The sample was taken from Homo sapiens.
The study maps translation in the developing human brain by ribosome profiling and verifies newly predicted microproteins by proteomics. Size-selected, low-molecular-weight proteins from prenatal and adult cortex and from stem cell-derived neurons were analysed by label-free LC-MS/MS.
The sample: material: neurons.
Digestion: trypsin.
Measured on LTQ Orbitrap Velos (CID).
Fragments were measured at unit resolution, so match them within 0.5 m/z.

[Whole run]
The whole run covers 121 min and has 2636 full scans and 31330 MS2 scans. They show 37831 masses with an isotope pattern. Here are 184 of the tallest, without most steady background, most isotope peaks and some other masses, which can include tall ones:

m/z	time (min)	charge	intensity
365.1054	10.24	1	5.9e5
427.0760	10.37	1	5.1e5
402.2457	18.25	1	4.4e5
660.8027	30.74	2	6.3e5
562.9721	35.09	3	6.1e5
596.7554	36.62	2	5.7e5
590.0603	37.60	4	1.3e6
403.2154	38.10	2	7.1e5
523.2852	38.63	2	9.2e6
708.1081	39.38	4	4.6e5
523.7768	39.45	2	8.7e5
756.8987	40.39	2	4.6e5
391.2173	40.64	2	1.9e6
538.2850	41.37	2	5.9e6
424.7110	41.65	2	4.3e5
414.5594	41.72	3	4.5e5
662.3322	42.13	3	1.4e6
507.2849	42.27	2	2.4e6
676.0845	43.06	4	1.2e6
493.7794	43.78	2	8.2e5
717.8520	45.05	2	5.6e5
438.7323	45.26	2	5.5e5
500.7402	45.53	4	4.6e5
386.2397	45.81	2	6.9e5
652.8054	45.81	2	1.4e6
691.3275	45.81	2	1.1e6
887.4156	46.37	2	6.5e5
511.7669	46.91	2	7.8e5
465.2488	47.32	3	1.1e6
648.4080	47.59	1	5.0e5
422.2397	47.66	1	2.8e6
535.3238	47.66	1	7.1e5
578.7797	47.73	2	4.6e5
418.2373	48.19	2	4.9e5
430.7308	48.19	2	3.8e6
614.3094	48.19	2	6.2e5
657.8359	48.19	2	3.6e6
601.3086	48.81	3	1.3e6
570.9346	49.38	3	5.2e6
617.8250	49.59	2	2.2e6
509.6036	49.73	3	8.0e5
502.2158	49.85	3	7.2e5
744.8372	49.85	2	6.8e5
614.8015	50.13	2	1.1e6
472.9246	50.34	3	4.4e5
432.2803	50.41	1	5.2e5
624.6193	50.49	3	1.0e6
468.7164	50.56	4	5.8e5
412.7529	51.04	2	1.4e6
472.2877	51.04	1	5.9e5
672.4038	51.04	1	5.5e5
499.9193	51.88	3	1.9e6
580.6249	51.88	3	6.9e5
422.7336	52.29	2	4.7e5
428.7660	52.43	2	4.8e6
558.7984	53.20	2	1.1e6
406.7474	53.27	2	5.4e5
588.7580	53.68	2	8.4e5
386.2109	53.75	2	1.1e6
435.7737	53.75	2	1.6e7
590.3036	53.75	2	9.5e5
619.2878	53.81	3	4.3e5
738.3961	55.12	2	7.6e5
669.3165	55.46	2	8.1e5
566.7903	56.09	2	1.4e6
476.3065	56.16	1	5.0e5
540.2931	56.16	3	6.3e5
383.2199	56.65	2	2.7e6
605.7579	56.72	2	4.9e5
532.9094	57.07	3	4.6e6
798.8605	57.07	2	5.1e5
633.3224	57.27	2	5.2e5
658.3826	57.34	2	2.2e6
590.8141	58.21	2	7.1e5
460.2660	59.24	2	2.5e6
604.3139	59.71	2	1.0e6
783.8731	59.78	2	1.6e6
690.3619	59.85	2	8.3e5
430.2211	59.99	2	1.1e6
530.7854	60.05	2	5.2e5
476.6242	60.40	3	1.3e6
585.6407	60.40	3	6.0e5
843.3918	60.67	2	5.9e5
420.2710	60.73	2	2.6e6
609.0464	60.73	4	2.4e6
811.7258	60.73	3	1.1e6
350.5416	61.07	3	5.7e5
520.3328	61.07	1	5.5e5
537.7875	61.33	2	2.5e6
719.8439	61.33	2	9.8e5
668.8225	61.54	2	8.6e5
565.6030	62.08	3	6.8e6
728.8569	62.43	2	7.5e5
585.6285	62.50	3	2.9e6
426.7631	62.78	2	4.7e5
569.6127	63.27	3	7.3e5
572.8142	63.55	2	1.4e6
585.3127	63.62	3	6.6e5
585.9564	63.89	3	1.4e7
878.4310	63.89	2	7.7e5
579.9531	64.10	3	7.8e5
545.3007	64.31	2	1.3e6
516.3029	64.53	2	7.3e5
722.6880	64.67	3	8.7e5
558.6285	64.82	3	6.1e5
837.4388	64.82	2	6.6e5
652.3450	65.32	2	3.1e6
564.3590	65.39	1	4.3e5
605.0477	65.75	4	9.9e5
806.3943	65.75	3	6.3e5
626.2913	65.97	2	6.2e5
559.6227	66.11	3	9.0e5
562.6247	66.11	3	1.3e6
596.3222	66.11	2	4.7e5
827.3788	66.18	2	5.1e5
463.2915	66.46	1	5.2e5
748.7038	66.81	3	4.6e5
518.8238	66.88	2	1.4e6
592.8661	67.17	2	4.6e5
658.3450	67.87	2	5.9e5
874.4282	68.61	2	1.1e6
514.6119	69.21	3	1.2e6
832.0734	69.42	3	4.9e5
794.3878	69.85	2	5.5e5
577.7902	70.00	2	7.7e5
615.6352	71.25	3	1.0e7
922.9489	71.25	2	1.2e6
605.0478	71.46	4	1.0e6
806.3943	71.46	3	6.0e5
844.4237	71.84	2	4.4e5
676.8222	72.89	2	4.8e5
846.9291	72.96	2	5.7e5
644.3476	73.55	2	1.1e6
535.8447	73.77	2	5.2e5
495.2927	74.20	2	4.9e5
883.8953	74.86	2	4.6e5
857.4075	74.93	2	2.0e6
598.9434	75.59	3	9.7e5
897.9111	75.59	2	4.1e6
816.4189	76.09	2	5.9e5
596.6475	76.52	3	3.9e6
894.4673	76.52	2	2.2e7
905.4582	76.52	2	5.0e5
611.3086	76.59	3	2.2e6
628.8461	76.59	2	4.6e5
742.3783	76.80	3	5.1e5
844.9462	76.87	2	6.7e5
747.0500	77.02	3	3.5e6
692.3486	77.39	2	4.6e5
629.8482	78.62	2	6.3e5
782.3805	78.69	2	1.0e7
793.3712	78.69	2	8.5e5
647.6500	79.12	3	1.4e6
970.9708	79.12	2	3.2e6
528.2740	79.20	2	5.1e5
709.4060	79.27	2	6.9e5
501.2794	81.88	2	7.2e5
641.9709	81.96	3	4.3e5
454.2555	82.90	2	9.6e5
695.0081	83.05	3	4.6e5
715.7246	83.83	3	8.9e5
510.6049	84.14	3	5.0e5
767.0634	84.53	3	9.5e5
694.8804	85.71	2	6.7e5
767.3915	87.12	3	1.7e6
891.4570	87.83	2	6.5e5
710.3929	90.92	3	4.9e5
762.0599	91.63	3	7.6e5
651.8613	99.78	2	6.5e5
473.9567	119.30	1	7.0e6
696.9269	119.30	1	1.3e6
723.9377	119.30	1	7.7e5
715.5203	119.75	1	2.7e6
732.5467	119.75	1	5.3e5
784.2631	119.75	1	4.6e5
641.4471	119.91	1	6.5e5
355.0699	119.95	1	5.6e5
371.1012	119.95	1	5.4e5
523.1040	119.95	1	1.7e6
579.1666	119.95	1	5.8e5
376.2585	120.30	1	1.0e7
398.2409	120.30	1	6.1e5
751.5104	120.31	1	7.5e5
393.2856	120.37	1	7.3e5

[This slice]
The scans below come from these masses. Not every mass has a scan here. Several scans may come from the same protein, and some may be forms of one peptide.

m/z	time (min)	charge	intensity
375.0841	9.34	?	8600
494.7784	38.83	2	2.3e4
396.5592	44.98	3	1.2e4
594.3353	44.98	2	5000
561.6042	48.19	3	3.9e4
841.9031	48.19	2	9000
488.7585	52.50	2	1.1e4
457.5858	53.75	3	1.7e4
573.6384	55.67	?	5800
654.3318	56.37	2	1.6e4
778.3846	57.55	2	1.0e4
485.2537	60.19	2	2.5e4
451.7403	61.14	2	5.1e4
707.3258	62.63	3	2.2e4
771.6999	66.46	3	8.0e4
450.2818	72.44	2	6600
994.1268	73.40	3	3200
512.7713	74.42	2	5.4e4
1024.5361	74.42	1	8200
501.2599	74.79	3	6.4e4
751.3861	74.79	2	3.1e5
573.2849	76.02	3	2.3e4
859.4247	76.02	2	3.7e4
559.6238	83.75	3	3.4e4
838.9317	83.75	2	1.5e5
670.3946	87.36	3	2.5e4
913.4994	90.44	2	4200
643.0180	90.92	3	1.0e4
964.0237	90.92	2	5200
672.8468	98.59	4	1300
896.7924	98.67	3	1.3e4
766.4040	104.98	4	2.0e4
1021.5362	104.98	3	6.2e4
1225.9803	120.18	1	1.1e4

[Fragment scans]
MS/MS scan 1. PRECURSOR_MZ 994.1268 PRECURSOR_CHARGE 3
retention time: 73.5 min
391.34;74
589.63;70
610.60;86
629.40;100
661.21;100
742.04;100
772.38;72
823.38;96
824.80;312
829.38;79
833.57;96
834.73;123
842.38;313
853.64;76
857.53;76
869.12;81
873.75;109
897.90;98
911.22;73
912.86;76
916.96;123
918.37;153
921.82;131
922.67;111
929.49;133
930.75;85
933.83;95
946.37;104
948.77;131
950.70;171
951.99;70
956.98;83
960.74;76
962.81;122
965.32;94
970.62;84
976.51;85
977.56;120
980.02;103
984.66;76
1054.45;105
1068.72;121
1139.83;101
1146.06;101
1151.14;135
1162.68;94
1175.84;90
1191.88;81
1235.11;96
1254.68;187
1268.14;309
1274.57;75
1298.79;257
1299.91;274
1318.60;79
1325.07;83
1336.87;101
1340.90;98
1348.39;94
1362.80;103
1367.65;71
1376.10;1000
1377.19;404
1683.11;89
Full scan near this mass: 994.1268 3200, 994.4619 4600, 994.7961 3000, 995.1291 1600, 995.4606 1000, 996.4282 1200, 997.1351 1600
Fragment annotation:
* 629.40 = b6
* 823.38 = y22^3+
* 842.38 = b16^2+
* 916.96 = b18-H2O^2+
* 960.74 = y26^3+
* 1054.45 = b20^2+
* 1175.84 = b22^2+
* 1298.79 = y11
* 1318.60 = b24^2+
* 1376.10 = b25^2+
Rank 1: TDPSLDLHSLSSAETQPAQEELREDPD
Probability: 25%
From: Protein 4.1 (EPB41, P11171), if the peptide is right

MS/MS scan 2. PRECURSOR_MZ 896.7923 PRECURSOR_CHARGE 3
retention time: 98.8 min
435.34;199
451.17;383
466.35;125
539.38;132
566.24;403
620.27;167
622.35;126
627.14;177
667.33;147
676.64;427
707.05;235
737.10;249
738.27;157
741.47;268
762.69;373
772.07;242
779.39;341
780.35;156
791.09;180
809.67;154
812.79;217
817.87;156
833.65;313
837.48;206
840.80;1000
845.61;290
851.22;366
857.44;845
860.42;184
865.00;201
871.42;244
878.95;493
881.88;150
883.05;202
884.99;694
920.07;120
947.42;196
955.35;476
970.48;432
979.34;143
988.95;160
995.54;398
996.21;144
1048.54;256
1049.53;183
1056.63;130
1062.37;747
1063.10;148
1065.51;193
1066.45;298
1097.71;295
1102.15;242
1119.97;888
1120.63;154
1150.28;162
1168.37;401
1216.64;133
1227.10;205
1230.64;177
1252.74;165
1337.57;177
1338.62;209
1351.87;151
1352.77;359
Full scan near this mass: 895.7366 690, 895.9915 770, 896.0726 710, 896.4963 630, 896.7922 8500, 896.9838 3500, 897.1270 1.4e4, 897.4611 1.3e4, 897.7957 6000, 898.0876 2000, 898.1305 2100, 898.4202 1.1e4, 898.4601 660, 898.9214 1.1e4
Fragment annotation:
* 451.17 = y4
* 566.24 = y5
* 627.14 = b11^2+
* 676.64 = b12^2+
* 762.69 = b14^2+
* 840.80 = b16^2+
* 955.35 = b18^2+
* 988.95 = y19^2+
* 995.54 = b19-H2O^2+
* 1048.54 = y10-H2O
* 1049.53 = y10-H2O M+1
* 1062.37 = b20^2+
* 1066.45 = y10
* 1119.97 = b21^2+
* 1168.37 = b22^2+
* 1252.74 = b11
* 1337.57 = y13
* 1351.87 = b12
Rank 1: NIILEEGKEILVGDVGQTVDDPYAT
Probability: 99%
From: Cofilin-1 (CFL1, P23528)

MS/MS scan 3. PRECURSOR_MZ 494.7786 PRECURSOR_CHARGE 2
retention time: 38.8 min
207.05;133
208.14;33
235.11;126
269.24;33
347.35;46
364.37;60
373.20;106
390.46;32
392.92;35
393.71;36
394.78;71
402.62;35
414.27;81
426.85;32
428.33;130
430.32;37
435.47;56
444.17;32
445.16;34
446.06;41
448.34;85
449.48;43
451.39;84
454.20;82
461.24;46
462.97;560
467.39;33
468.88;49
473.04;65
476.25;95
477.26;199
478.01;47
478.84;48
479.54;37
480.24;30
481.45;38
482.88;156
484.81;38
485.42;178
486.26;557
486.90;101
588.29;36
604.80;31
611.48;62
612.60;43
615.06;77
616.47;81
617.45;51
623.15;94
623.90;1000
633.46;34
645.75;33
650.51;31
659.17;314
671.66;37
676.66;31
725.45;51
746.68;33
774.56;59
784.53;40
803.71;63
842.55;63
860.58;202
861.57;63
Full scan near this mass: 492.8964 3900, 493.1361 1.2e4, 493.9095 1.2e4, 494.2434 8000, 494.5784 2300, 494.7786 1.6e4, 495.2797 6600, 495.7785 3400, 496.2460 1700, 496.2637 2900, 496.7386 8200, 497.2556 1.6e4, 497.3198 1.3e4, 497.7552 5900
Fragment annotation:
* 373.20 = y3
* 485.42 = b5-H2O
* 616.47 = b6
* 633.46 = y5
* 860.58 = y8
* 861.57 = y8 M+1
Rank 1: KGGIM[Oxidation]LPEK
Probability: 99%
From: 10 kDa heat shock protein, mitochondrial (HSPE1, P61604)

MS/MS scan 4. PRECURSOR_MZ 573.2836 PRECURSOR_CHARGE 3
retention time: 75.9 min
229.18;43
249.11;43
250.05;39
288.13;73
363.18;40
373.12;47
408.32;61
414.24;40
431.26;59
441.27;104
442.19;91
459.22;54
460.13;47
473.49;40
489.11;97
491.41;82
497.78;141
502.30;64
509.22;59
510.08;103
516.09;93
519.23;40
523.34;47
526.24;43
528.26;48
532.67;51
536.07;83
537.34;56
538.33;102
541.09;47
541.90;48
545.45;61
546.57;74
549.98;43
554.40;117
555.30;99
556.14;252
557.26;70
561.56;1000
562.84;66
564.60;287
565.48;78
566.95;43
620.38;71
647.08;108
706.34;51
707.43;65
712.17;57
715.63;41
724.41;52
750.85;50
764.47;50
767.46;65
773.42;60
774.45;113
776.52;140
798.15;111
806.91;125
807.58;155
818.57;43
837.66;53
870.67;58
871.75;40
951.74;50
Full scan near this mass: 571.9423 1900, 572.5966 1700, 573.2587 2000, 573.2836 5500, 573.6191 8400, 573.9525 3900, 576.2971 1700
Fragment annotation:
* 408.32 = b5-H2O
* 441.27 = y7^2+
* 491.41 = y4
* 497.78 = y8^2+
* 554.40 = b6 or y9^2+
* 620.38 = y5
* 647.08 = y11^2+
* 724.41 = b8
* 767.46 = y6
* 798.15 = b15-H2O^2+
* 806.91 = b15^2+
* 837.66 = b9
* 951.74 = b10
Rank 1: GDGPVQGIINFEQKES
Probability: 99%
From: Superoxide dismutase [Cu-Zn] (SOD1, P00441)

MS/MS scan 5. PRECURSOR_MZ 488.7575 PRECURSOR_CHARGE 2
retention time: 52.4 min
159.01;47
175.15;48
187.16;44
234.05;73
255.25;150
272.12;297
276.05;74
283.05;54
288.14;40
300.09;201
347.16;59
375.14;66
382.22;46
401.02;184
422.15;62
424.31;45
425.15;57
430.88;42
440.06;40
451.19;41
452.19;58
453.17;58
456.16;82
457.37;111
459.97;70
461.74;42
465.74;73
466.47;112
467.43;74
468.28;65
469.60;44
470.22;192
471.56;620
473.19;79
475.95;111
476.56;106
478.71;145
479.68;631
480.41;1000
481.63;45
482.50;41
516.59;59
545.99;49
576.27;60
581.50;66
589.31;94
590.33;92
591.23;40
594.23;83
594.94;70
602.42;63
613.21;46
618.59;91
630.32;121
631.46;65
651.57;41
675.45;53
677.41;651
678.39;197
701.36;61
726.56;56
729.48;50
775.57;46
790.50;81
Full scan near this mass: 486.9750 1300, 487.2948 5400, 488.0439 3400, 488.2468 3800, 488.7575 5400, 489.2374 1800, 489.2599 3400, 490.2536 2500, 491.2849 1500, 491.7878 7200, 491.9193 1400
Fragment annotation:
* 272.12 = a2
* 300.09 = b2
* 347.16 = y3
* 479.68 = parent-H2O^2+
* 590.33 = y5
* 591.23 = y5 M+1
* 613.21 = b5-NH3
* 630.32 = b5
* 631.46 = b5 M+1
* 677.41 = y6
* 678.39 = y6 M+1
* 790.50 = y7
Rank 1: WLSNELSK
Probability: 99%
From: ADP-ribosylation factor 4 (ARF4, P18085)

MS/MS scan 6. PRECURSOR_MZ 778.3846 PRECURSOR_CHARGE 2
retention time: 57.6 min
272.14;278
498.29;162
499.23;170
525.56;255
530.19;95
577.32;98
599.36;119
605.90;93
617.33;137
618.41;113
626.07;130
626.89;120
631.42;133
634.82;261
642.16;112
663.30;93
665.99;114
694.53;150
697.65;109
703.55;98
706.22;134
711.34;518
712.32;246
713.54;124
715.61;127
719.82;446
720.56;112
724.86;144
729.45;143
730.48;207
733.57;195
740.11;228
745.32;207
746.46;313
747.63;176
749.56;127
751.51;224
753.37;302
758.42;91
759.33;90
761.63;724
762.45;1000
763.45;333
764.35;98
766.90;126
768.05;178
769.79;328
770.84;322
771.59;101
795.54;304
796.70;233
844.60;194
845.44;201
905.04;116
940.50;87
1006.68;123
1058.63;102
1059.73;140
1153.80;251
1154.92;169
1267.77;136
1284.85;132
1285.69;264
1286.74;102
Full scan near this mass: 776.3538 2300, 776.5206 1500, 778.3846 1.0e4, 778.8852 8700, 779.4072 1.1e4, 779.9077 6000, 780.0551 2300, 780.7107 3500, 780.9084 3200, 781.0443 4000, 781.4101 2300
Fragment annotation:
* 272.14 = y2
* 599.36 = b6
* 617.33 = y5
* 745.32 = y6
* 769.79 = parent-H2O^2+
Rank 1: ILAN[Deamidated]GEIVQDDDPR
Probability: 40%
From: Protein FAM241B (FAM241B, Q96D05), if the peptide is right

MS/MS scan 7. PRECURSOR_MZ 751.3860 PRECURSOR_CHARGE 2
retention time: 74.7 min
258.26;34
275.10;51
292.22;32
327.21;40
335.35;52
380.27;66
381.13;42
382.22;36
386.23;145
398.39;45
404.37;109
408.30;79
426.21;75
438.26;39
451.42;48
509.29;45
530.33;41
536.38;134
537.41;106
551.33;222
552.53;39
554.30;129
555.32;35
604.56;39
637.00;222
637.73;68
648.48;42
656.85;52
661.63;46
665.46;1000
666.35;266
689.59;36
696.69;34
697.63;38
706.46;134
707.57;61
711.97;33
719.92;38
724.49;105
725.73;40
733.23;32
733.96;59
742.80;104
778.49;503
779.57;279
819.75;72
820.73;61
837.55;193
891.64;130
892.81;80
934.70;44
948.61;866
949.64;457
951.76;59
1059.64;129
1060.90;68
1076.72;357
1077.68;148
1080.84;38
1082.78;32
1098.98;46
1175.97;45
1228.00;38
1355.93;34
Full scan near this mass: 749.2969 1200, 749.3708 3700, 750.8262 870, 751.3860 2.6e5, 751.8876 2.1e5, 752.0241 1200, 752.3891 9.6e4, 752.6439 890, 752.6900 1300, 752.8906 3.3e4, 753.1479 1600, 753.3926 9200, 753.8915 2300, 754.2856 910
Relative to scan 4, the neutral mass is about 216.07 Da lighter. The peaks in common include that scan's b8 and b9. Shifted by that mass: that scan's y5 to 404.37 (y3 here), y6 to 551.33 (y4 here).
Fragment annotation:
* 258.26 = y2-NH3
* 327.21 = b4
* 386.23 = y3-H2O
* 398.39 = a5
* 404.37 = y3
* 408.30 = b5-H2O
* 426.21 = b5
* 536.38 = b6-H2O
* 551.33 = y4
* 552.53 = y4 M+1
* 554.30 = b6
* 555.32 = b6 M+1
* 637.00 = y11^2+
* 648.48 = y5-NH3
* 665.46 = y5
* 666.35 = y5 M+1
* 706.46 = b8-H2O
* 724.49 = b8
* 742.80 = parent-H2O^2+
* 778.49 = y6
* 779.57 = y6 M+1
* 837.55 = b9
* 891.64 = y7
* 892.81 = y7 M+1
* 934.70 = b10-NH3
* 948.61 = y8
* 949.64 = y8 M+1
* 1059.64 = y9-NH3
* 1076.72 = y9
* 1077.68 = y9 M+1
Rank 1: GDGPVQGIINFEQK
Probability: 99%
From: Superoxide dismutase [Cu-Zn] (SOD1, P00441)

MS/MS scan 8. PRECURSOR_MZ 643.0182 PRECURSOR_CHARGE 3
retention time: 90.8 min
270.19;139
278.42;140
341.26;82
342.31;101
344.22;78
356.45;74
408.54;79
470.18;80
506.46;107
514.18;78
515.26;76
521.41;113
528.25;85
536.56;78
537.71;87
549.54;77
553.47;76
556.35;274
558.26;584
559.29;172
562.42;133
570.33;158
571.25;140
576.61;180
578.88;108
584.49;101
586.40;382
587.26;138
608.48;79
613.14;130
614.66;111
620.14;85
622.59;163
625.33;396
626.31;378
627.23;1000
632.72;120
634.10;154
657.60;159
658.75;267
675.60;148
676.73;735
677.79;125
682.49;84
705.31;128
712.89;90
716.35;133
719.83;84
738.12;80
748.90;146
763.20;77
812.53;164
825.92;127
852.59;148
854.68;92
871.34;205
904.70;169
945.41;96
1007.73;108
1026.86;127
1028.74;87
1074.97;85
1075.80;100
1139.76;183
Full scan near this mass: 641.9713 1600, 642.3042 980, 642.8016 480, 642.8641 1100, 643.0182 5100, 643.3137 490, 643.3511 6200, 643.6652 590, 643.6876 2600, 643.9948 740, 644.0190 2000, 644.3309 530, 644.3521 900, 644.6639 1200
Relative to scan 2, this peptide measures about 761.32 Da lighter. Recurring here: that scan's b11^2+ and b12^2+. Moved by the same mass, divided by the ion's charge: that scan's y13 to 576.61 (y6 here), y19^2+ to 608.48 (y12^2+ here).
Fragment annotation:
* 341.26 = b3
* 514.18 = b9^2+
* 576.61 = y6
* 608.48 = y12^2+
* 627.23 = b11^2+
* 657.60 = y7-H2O
* 675.60 = y7
* 676.73 = b12^2+
* 705.31 = b13^2+
* 904.70 = b17^2+
* 1026.86 = b9
* 1139.76 = b10
Rank 1: NIILEEGKEILVGDVGQT
Probability: 85%
From: Cofilin-1 (CFL1, P23528)

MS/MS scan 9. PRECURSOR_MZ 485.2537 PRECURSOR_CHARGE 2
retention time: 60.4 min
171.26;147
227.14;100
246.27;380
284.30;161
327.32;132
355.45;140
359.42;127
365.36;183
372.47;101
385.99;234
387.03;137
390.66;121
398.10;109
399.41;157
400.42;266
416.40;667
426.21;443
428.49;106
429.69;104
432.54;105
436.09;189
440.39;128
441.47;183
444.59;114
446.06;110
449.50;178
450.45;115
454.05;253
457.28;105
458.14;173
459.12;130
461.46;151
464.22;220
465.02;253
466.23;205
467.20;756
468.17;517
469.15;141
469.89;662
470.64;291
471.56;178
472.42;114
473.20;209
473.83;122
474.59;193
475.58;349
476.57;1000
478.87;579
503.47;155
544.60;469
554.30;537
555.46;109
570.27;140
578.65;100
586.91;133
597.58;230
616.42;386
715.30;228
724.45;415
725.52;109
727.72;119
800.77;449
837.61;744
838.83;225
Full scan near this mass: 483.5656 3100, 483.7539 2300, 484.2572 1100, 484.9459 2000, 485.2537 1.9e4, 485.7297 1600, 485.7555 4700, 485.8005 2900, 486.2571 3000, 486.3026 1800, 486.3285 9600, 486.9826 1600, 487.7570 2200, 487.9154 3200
Against scan 7, the neutral mass is about 532.26 Da lighter. Recurring here: that scan's b4, b5, b6, b8 and b9. Moved by the same mass: scan 7's y6 to 246.27 (y2 here), y7 to 359.42 (y3 here), y8 to 416.40 (y4 here), y9 to 544.60 (y5 here).
Fragment annotation:
* 246.27 = y2
* 327.32 = b4
* 359.42 = y3
* 416.40 = y4
* 426.21 = b5
* 476.57 = parent-H2O^2+
* 544.60 = y5
* 554.30 = b6
* 555.46 = b6 M+1
* 724.45 = b8
* 725.52 = b8 M+1
* 837.61 = b9
Rank 1: GDGPVQGIIN
Probability: 99%
From: Superoxide dismutase [Cu-Zn] (SOD1, P00441)

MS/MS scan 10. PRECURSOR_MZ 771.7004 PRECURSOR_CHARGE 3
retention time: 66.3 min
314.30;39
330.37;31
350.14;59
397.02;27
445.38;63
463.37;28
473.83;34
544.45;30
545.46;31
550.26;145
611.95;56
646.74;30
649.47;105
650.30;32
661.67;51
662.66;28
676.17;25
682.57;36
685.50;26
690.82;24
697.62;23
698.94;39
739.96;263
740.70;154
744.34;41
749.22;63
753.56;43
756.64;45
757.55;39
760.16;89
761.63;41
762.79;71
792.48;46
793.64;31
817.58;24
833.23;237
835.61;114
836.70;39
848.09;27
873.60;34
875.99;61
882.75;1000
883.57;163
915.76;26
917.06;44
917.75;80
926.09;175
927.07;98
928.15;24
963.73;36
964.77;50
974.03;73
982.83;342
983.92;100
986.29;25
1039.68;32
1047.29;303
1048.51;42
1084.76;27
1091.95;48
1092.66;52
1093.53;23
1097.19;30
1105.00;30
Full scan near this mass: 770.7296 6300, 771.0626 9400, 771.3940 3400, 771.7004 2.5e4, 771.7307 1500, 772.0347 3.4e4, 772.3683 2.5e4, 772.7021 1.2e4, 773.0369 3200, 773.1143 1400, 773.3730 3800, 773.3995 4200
Fragment annotation:
* 350.14 = y3
* 445.38 = y4-H2O
* 463.37 = y4
* 550.26 = y5
* 649.47 = y6
* 650.30 = y6 M+1
* 739.96 = b15^2+
* 761.63 = y15^2+
* 792.48 = b8
* 833.23 = b17^2+
* 835.61 = y8
* 836.70 = y8 M+1
* 882.75 = b18^2+
* 926.09 = b19^2+
* 964.77 = b10
* 982.83 = b20^2+
* 1047.29 = b21^2+
Rank 1: HVGDLGNVTADKDGVADVSIEDS
Probability: 99%
From: Superoxide dismutase [Cu-Zn] (SOD1, P00441)

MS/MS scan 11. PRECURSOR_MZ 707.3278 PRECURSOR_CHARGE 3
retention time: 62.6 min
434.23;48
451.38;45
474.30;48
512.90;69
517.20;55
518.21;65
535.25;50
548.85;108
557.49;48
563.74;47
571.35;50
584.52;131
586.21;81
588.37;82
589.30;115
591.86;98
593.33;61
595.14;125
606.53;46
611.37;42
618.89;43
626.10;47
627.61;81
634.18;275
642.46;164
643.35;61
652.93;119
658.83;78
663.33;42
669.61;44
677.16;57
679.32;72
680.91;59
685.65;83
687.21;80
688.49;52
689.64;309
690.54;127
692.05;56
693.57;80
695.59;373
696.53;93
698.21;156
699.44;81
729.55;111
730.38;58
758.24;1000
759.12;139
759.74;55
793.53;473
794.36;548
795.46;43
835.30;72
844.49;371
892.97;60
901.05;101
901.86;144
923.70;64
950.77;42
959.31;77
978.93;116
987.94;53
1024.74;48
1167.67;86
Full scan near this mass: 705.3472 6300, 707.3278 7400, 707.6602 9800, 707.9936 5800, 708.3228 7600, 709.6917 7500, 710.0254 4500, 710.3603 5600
Fragment annotation:
* 434.23 = b4
* 517.20 = b5-H2O
* 518.21 = b5-NH3
* 535.25 = b5
* 586.21 = y5
* 588.37 = b6-H2O
* 589.30 = b6-NH3
* 591.86 = y11^2+
* 642.46 = y12^2+
* 663.33 = b7
* 729.55 = y13^2+
* 758.24 = y14^2+
* 793.53 = y15^2+
* 901.05 = y17^2+
Rank 1: FGDNTAGC[Propionamide]TSAGPHFNPLSR
Probability: 90%
From: Superoxide dismutase [Cu-Zn] (SOD1, P00441)

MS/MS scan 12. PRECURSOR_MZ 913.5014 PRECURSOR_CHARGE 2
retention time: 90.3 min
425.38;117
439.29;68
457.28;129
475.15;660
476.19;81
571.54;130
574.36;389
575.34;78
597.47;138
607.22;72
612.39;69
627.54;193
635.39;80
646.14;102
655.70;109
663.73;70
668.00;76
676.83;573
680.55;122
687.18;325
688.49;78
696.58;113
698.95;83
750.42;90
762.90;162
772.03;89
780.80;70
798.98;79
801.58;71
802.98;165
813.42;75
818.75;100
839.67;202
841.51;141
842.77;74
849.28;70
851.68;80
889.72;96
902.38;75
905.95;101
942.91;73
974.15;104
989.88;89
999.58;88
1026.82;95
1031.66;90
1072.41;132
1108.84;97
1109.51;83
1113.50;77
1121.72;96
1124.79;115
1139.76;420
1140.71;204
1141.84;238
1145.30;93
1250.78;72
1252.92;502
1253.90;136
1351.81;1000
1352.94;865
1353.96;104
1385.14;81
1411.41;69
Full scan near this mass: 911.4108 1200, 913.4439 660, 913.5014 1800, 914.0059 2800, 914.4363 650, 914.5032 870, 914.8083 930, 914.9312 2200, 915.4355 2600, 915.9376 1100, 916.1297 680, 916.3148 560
Fragment annotation: none
Rank 1: no peptide assigned

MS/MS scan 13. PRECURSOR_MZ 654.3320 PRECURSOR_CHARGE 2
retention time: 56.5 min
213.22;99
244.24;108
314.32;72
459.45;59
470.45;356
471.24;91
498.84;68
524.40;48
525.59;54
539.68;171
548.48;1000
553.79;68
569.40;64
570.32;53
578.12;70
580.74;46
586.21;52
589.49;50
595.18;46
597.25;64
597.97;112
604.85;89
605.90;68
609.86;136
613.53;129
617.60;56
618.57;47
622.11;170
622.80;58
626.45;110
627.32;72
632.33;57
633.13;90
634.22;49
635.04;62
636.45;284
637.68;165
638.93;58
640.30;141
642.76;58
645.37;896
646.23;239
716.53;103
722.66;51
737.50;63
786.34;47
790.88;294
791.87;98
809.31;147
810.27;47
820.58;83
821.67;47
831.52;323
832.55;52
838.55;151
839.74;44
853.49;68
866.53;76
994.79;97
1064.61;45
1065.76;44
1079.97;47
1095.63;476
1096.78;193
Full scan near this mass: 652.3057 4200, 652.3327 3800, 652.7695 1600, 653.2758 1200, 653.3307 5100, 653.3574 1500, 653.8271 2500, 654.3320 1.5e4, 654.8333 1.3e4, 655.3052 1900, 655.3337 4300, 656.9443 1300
Fragment annotation:
* 213.22 = b2
* 244.24 = y2
* 314.32 = b3
* 459.45 = b4-H2O
* 470.45 = y4
* 548.48 = y9^2+
* 569.40 = y5
* 597.97 = y10^2+
* 645.37 = parent-H2O^2+
* 716.53 = y6
* 820.58 = b7-H2O
* 821.67 = b7-H2O M+1
* 831.52 = y7
* 832.55 = y7 M+1
* 838.55 = b7
* 839.74 = b7 M+1
* 1064.61 = b9
* 1095.63 = y9
* 1096.78 = y9 M+1
Rank 1: LVTYDM[Oxidation]VPEPK
Probability: 99%
From: Cytochrome c oxidase subunit 5A, mitochondrial (COX5A, P20674)

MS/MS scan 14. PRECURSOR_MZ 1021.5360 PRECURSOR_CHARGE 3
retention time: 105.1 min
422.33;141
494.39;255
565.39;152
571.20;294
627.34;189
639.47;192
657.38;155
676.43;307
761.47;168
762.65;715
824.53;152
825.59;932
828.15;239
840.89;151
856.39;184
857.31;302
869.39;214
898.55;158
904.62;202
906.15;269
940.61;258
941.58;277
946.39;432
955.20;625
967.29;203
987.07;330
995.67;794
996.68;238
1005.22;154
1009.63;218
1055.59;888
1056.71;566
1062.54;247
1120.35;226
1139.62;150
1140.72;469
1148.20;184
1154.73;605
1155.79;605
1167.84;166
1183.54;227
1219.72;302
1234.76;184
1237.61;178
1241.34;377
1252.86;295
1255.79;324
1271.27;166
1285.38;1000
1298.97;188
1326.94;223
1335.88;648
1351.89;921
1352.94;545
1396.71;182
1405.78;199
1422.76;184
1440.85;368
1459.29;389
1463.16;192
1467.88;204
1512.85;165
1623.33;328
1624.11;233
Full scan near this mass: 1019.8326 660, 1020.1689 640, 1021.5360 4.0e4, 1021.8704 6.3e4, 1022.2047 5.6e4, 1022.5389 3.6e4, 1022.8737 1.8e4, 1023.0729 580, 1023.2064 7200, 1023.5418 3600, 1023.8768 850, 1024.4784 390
Against scan 2, this peptide measures about 374.23 Da heavier. Shared peaks include that scan's b11, b12, b12^2+, b14^2+, b16^2+, b18^2+ and b20^2+. Moved by the same mass: that scan's y4 to 825.59 (y7 here), y5 to 940.61 (y8 here), y10 to 1440.85 (y13 here).
Fragment annotation:
* 494.39 = y4
* 565.39 = y5
* 676.43 = b12^2+
* 761.47 = y14-H2O^2+
* 762.65 = b14^2+
* 825.59 = y7
* 828.15 = y15^2+
* 840.89 = b16^2+
* 856.39 = y16^2+
* 904.62 = b17^2+
* 906.15 = y17^2+
* 940.61 = y8
* 955.20 = b18^2+
* 995.67 = b19-H2O^2+
* 1009.63 = b9-NH3
* 1055.59 = y9
* 1056.71 = y9 M+1
* 1062.54 = b20^2+
* 1154.73 = y10
* 1234.76 = b11-H2O
* 1252.86 = b11
* 1255.79 = y11
* 1285.38 = b24^2+
* 1326.94 = b25-H2O^2+
* 1335.88 = b25^2+
* 1351.89 = b12
* 1352.94 = b12 M+1
* 1422.76 = y13-H2O
* 1440.85 = y13
Rank 1: NIILEEGKEILVGDVGQTVDDPYATFVK
Probability: 99%
From: Cofilin-1 (CFL1, P23528)

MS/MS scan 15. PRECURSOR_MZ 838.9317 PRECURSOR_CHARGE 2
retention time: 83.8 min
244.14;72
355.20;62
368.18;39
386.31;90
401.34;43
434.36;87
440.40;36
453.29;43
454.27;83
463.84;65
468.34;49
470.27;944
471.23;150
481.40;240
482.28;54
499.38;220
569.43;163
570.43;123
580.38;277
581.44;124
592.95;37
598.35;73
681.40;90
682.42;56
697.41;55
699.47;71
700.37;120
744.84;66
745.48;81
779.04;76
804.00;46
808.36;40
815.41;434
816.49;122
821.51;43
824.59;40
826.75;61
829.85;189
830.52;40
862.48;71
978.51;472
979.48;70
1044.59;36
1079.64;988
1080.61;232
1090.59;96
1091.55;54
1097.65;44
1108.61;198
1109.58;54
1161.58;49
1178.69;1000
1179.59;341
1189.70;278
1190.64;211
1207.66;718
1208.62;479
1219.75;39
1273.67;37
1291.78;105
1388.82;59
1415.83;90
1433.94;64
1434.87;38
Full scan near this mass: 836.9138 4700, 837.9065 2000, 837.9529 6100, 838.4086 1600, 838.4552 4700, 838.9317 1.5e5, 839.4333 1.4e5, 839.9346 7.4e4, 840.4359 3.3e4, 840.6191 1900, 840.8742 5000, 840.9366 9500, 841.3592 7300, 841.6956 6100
Compared with scan 13, this peptide measures about 369.20 Da heavier. The peaks in common include that scan's y2, y4 and y5. Shifted by that mass: scan 13's b7 to 1207.66 (b11 here).
Fragment annotation:
* 244.14 = y2
* 355.20 = y3-H2O
* 368.18 = b4-H2O
* 386.31 = b4
* 453.29 = y4-NH3
* 470.27 = y4
* 471.23 = y4 M+1
* 481.40 = b5-H2O
* 499.38 = b5
* 569.43 = y5
* 580.38 = b6-H2O
* 598.35 = b6
* 681.40 = b7-H2O
* 699.47 = b7
* 700.37 = y6
* 815.41 = y7
* 816.49 = y7 M+1
* 829.85 = parent-H2O^2+
* 862.48 = b8
* 978.51 = y8
* 979.48 = y8 M+1
* 1079.64 = y9
* 1080.61 = y9 M+1
* 1090.59 = b10-H2O
* 1108.61 = b10
* 1109.58 = b10 M+1
* 1161.58 = y10-NH3
* 1178.69 = y10
* 1179.59 = y10 M+1
* 1189.70 = b11-H2O
* 1207.66 = b11
* 1208.62 = b11 M+1
* 1273.67 = y11-H2O
* 1291.78 = y11
* 1415.83 = b13-H2O
Rank 1: GINTLVTYDMVPEPK
Probability: 99%
From: Cytochrome c oxidase subunit 5A, mitochondrial (COX5A, P20674)

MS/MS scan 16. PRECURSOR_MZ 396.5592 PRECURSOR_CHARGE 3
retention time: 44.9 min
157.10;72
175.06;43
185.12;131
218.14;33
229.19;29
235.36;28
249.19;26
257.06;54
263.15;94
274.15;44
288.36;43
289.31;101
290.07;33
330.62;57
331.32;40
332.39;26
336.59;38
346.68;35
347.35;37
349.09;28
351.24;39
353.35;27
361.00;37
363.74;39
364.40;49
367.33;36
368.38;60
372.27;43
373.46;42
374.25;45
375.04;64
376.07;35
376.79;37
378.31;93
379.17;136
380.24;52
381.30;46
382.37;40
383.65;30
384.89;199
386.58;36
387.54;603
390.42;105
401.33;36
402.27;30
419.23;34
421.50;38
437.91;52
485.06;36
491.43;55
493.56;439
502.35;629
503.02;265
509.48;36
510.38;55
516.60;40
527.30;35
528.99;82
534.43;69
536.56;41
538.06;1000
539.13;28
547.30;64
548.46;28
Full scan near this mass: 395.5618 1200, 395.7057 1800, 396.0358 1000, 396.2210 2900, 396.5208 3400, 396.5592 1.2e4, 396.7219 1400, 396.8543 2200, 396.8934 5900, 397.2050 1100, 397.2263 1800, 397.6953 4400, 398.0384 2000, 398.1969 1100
Fragment annotation:
* 175.06 = y1
* 185.12 = b2
* 263.15 = b5-H2O^2+
* 401.33 = y3
* 502.35 = y8^2+
* 528.99 = y9-H2O^2+
* 538.06 = y9^2+
Rank 1: LAEKTEDLIR
Probability: 99%
From: Protein 4.1 (EPB41, P11171)

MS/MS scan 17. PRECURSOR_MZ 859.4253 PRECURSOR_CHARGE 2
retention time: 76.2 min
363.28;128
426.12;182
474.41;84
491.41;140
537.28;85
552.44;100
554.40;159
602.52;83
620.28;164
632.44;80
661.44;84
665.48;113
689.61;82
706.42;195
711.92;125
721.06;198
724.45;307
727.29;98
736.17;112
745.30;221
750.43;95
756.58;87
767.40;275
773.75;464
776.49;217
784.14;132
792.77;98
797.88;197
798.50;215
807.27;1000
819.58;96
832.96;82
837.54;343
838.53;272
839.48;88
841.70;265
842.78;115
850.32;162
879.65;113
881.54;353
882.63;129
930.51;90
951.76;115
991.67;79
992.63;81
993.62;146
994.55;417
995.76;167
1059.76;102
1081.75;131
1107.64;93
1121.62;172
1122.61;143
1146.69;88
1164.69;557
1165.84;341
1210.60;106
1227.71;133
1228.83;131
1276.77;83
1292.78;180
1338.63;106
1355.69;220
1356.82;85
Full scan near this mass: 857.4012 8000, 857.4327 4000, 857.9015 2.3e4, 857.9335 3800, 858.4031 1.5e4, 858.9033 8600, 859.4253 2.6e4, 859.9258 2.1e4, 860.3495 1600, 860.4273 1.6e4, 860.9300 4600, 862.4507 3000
The same neutral mass as scan 4, in a different charge state and at about the same time. Recurring here: scan 4's b8, b9, b15^2+, y4, y5 and y6.
Fragment annotation:
* 363.28 = y3
* 491.41 = y4
* 537.28 = b6-NH3
* 554.40 = b6 or y9^2+
* 620.28 = y5
* 706.42 = b8-H2O
* 724.45 = b8
* 750.43 = y6-NH3
* 767.40 = y6
* 773.75 = y14^2+
* 807.27 = b15^2+
* 819.58 = b9-H2O
* 837.54 = b9
* 881.54 = y7
* 882.63 = y7 M+1
* 994.55 = y8
* 1107.64 = y9
* 1146.69 = y10-H2O
* 1164.69 = y10
* 1165.84 = y10 M+1
* 1210.60 = b12-NH3
* 1227.71 = b12
* 1292.78 = y11
* 1338.63 = b13-NH3
* 1355.69 = b13
* 1356.82 = b13 M+1
Rank 1: GDGPVQGIINFEQKES
Probability: 99%
From: Superoxide dismutase [Cu-Zn] (SOD1, P00441)

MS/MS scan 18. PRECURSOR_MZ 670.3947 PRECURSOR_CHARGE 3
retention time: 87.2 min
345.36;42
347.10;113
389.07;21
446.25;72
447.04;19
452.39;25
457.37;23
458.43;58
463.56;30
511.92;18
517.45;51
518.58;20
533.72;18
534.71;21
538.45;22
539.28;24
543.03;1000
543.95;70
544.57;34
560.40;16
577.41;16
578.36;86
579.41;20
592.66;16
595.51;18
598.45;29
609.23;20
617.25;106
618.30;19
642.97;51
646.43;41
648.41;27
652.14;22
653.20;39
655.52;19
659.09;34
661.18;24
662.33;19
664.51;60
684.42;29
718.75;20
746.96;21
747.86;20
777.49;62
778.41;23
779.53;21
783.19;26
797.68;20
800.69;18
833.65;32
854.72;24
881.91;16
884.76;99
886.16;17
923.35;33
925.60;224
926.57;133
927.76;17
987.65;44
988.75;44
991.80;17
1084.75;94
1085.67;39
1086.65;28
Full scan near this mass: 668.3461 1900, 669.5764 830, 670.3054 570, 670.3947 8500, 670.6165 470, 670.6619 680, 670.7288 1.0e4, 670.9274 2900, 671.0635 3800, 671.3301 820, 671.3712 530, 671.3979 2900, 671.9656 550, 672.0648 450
Fragment annotation:
* 345.36 = y3
* 446.25 = y4
* 463.56 = b9^2+
* 517.45 = y5
* 518.58 = y5 M+1
* 543.03 = y10^2+
* 578.36 = y11^2+
* 617.25 = b12^2+
* 642.97 = y12^2+
* 646.43 = y6-H2O
* 777.49 = y7
* 778.41 = y7 M+1
* 854.72 = b8
* 884.76 = y17^2+
* 925.60 = b9
* 926.57 = b9 M+1
* 987.65 = y9
* 1084.75 = y10
* 1085.67 = y10 M+1
Rank 1: LKPVVSTEAPPIIFATPTK
Probability: 99%
From: Cytochrome c oxidase subunit 7A2-like, mitochondrial (COX7A2L, O14548)

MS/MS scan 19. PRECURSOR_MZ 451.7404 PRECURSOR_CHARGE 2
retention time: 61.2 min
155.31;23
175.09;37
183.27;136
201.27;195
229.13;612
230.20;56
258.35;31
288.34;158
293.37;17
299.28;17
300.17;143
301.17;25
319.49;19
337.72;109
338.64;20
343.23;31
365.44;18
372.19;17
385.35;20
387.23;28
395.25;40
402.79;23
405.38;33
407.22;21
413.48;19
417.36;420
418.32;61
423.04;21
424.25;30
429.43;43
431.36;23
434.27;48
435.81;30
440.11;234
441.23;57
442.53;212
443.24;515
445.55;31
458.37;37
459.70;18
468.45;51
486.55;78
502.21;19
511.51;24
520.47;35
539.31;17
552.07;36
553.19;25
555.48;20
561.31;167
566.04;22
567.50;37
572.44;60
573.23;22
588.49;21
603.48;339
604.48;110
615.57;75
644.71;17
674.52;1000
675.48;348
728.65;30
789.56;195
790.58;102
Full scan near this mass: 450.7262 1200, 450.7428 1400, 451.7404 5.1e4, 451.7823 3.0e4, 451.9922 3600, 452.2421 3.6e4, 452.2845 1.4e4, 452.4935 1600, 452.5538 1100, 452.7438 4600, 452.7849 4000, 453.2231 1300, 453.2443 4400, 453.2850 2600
Fragment annotation:
* 201.27 = a2
* 229.13 = b2
* 288.34 = y2
* 300.17 = b3
* 337.72 = y5^2+
* 417.36 = y3
* 418.32 = y3 M+1
* 458.37 = a4
* 468.45 = b4-H2O
* 603.48 = y4
* 604.48 = y4 M+1
* 674.52 = y5
* 675.48 = y5 M+1
* 728.65 = b6
* 789.56 = y6
* 790.58 = y6 M+1
Rank 1: IDAWELR
Probability: 99%
From: Cytochrome c oxidase subunit 5A, mitochondrial (COX5A, P20674)

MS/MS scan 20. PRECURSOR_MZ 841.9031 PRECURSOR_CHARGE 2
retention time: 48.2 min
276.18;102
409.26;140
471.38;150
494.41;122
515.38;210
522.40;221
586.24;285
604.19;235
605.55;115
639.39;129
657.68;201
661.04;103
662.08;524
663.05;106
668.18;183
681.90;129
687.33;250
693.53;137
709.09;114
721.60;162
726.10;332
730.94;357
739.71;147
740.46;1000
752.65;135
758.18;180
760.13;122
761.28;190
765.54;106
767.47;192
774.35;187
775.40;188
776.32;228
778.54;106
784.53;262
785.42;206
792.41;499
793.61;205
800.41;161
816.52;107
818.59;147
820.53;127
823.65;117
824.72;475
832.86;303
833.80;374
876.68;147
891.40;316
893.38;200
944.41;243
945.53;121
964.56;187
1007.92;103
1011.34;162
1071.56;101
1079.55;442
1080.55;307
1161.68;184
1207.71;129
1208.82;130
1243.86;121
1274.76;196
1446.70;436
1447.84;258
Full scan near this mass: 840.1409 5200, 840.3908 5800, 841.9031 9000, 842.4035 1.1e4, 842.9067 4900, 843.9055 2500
Fragment annotation:
* 276.18 = b3-H2O
* 409.26 = b4
* 522.40 = b5
* 662.08 = b13^2+
* 774.35 = b8-H2O
* 775.40 = b8-NH3 or b16^2+
* 792.41 = b8
* 793.61 = b8 M+1
* 832.86 = parent-H2O^2+
* 833.80 = parent-NH3^2+
* 891.40 = y9
* 893.38 = b9
* 964.56 = b10
* 1079.55 = b11
* 1080.55 = b11 M+1
* 1161.68 = y12
* 1207.71 = b12
* 1274.76 = y13
* 1446.70 = y15
* 1447.84 = y15 M+1
Rank 1: HVGDLGNVTADKDGVAD
Probability: 99%
From: Superoxide dismutase [Cu-Zn] (SOD1, P00441)

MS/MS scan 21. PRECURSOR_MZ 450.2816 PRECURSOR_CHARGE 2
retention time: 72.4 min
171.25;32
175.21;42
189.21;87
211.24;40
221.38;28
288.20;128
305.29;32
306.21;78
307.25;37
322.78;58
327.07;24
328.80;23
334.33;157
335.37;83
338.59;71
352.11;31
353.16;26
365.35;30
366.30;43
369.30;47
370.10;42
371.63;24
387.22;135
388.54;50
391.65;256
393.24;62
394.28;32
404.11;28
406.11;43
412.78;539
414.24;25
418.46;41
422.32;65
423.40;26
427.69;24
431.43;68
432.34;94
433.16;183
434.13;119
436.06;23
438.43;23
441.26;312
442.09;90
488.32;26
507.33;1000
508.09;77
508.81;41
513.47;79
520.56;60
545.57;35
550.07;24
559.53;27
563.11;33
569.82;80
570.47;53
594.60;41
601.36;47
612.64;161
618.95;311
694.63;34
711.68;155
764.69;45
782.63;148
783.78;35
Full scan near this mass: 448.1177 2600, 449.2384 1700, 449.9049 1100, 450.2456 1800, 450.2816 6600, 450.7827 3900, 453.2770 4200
Fragment annotation:
* 171.25 = y2-H2O
* 189.21 = y2
* 288.20 = y3
* 387.22 = y4
* 441.26 = parent-H2O^2+
* 513.47 = b5
* 559.53 = y6
* 612.64 = b6
* 694.63 = b7-NH3
* 711.68 = b7
* 764.69 = b8-H2O
* 782.63 = b8
* 783.78 = b8 M+1
Rank 1: VLQATVVAV
Probability: 99%
From: 10 kDa heat shock protein, mitochondrial (HSPE1, P61604)

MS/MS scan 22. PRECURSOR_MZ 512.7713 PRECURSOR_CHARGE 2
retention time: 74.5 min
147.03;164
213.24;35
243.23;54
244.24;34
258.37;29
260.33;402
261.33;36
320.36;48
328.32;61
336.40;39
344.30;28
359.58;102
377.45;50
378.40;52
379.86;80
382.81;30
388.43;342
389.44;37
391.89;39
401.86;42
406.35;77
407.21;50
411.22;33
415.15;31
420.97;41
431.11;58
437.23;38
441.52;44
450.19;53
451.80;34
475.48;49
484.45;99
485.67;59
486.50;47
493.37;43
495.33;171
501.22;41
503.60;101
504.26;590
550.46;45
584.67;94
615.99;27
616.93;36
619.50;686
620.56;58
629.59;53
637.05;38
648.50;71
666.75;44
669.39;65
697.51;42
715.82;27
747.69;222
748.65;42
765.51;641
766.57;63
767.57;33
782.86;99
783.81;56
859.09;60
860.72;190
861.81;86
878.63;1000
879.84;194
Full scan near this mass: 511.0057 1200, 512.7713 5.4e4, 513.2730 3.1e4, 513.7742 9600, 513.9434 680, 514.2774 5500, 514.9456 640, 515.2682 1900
Fragment annotation:
* 147.03 = y1
* 260.33 = y2
* 378.40 = a3
* 388.43 = b3-H2O
* 389.44 = b3-H2O M+1
* 406.35 = b3
* 504.26 = parent-H2O^2+
* 619.50 = y5
* 620.56 = y5 M+1
* 648.50 = b5-H2O
* 765.51 = b6
* 766.57 = b6 M+1
* 860.72 = b7-H2O
* 861.81 = b7-H2O M+1
* 878.63 = b7
Rank 1: EIYPYVIQ
Probability: 99%
From: Cytochrome c oxidase subunit 5A, mitochondrial (COX5A, P20674)

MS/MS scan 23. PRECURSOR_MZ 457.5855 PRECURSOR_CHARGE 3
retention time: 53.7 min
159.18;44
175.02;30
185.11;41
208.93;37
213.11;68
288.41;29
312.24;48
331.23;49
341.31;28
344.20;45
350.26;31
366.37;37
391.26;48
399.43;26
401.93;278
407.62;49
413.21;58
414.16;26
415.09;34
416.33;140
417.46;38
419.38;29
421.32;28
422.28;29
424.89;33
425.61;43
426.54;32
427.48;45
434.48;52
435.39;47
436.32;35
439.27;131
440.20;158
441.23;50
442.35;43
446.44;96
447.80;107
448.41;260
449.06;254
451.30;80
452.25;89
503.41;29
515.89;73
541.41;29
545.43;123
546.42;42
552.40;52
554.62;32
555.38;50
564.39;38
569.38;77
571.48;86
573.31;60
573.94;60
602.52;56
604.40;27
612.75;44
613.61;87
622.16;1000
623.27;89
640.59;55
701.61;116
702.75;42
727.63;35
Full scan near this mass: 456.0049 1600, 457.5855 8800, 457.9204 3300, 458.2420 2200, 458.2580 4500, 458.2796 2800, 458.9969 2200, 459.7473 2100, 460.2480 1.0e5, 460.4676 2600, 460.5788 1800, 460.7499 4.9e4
Fragment annotation:
* 159.18 = immonium W
* 341.31 = b3
* 401.93 = y6^2+
* 416.33 = y3
* 417.46 = y3 M+1
* 545.43 = y4
* 546.42 = y4 M+1
* 569.38 = b5
* 622.16 = y10^2+
Rank 1: KPDIDAWELRK
Probability: 99%
From: Cytochrome c oxidase subunit 5A, mitochondrial (COX5A, P20674)

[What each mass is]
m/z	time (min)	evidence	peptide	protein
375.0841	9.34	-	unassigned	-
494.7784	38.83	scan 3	KGGIM[Oxidation]LPEK	HSPE1
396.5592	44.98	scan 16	LAEKTEDLIR	EPB41
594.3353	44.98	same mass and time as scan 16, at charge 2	LAEKTEDLIR	EPB41
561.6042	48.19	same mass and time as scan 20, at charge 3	HVGDLGNVTADKDGVAD	SOD1
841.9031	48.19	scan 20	HVGDLGNVTADKDGVAD	SOD1
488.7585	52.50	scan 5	WLSNELSK	ARF4
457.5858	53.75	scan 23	KPDIDAWELRK	COX5A
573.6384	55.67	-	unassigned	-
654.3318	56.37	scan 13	LVTYDM[Oxidation]VPEPK	COX5A
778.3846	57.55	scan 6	ILAN[Deamidated]GEIVQDDDPR (only a guess)	FAM241B, if the peptide is right
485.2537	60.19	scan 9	GDGPVQGIIN	SOD1
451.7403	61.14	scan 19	IDAWELR	COX5A
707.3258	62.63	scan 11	FGDNTAGC[Propionamide]TSAGPHFNPLSR	SOD1
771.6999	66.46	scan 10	HVGDLGNVTADKDGVADVSIEDS	SOD1
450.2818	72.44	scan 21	VLQATVVAV	HSPE1
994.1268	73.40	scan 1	TDPSLDLHSLSSAETQPAQEELREDPD (only a guess)	EPB41, if the peptide is right
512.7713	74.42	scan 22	EIYPYVIQ	COX5A
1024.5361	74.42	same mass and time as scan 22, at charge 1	EIYPYVIQ	COX5A
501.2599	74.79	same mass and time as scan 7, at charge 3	GDGPVQGIINFEQK	SOD1
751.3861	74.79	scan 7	GDGPVQGIINFEQK	SOD1
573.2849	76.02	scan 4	GDGPVQGIINFEQKES	SOD1
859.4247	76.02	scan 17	GDGPVQGIINFEQKES	SOD1
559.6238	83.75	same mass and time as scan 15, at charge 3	GINTLVTYDMVPEPK	COX5A
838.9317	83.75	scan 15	GINTLVTYDMVPEPK	COX5A
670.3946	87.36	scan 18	LKPVVSTEAPPIIFATPTK	COX7A2L
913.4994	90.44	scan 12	unassigned	-
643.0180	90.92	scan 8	NIILEEGKEILVGDVGQT	CFL1
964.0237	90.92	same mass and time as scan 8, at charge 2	NIILEEGKEILVGDVGQT	CFL1
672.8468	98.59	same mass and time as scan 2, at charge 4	NIILEEGKEILVGDVGQTVDDPYAT	CFL1
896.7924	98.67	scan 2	NIILEEGKEILVGDVGQTVDDPYAT	CFL1
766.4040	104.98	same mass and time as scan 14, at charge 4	NIILEEGKEILVGDVGQTVDDPYATFVK	CFL1
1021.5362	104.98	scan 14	NIILEEGKEILVGDVGQTVDDPYATFVK	CFL1
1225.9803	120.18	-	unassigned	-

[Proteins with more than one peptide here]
- Scans 2, 8 and 14: 3 peptides of Cofilin-1 (CFL1, P23528). These scans cover residues 46-73 of its 166 residues.
- Scans 3 and 21: 2 peptides of 10 kDa heat shock protein, mitochondrial (HSPE1, P61604). These scans cover residues 28-36 and 41-49 of its 102 residues.
- Scans 4, 7, 9, 10, 11, 17 and 20: 6 peptides of Superoxide dismutase [Cu-Zn] (SOD1, P00441). These scans cover residues 11-26, 51-70 and 81-103 of its 154 residues.
- Scans 13, 15, 19, 22 and 23: 5 peptides of Cytochrome c oxidase subunit 5A, mitochondrial (COX5A, P20674). These scans cover residues 62-87 and 121-128 of its 150 residues.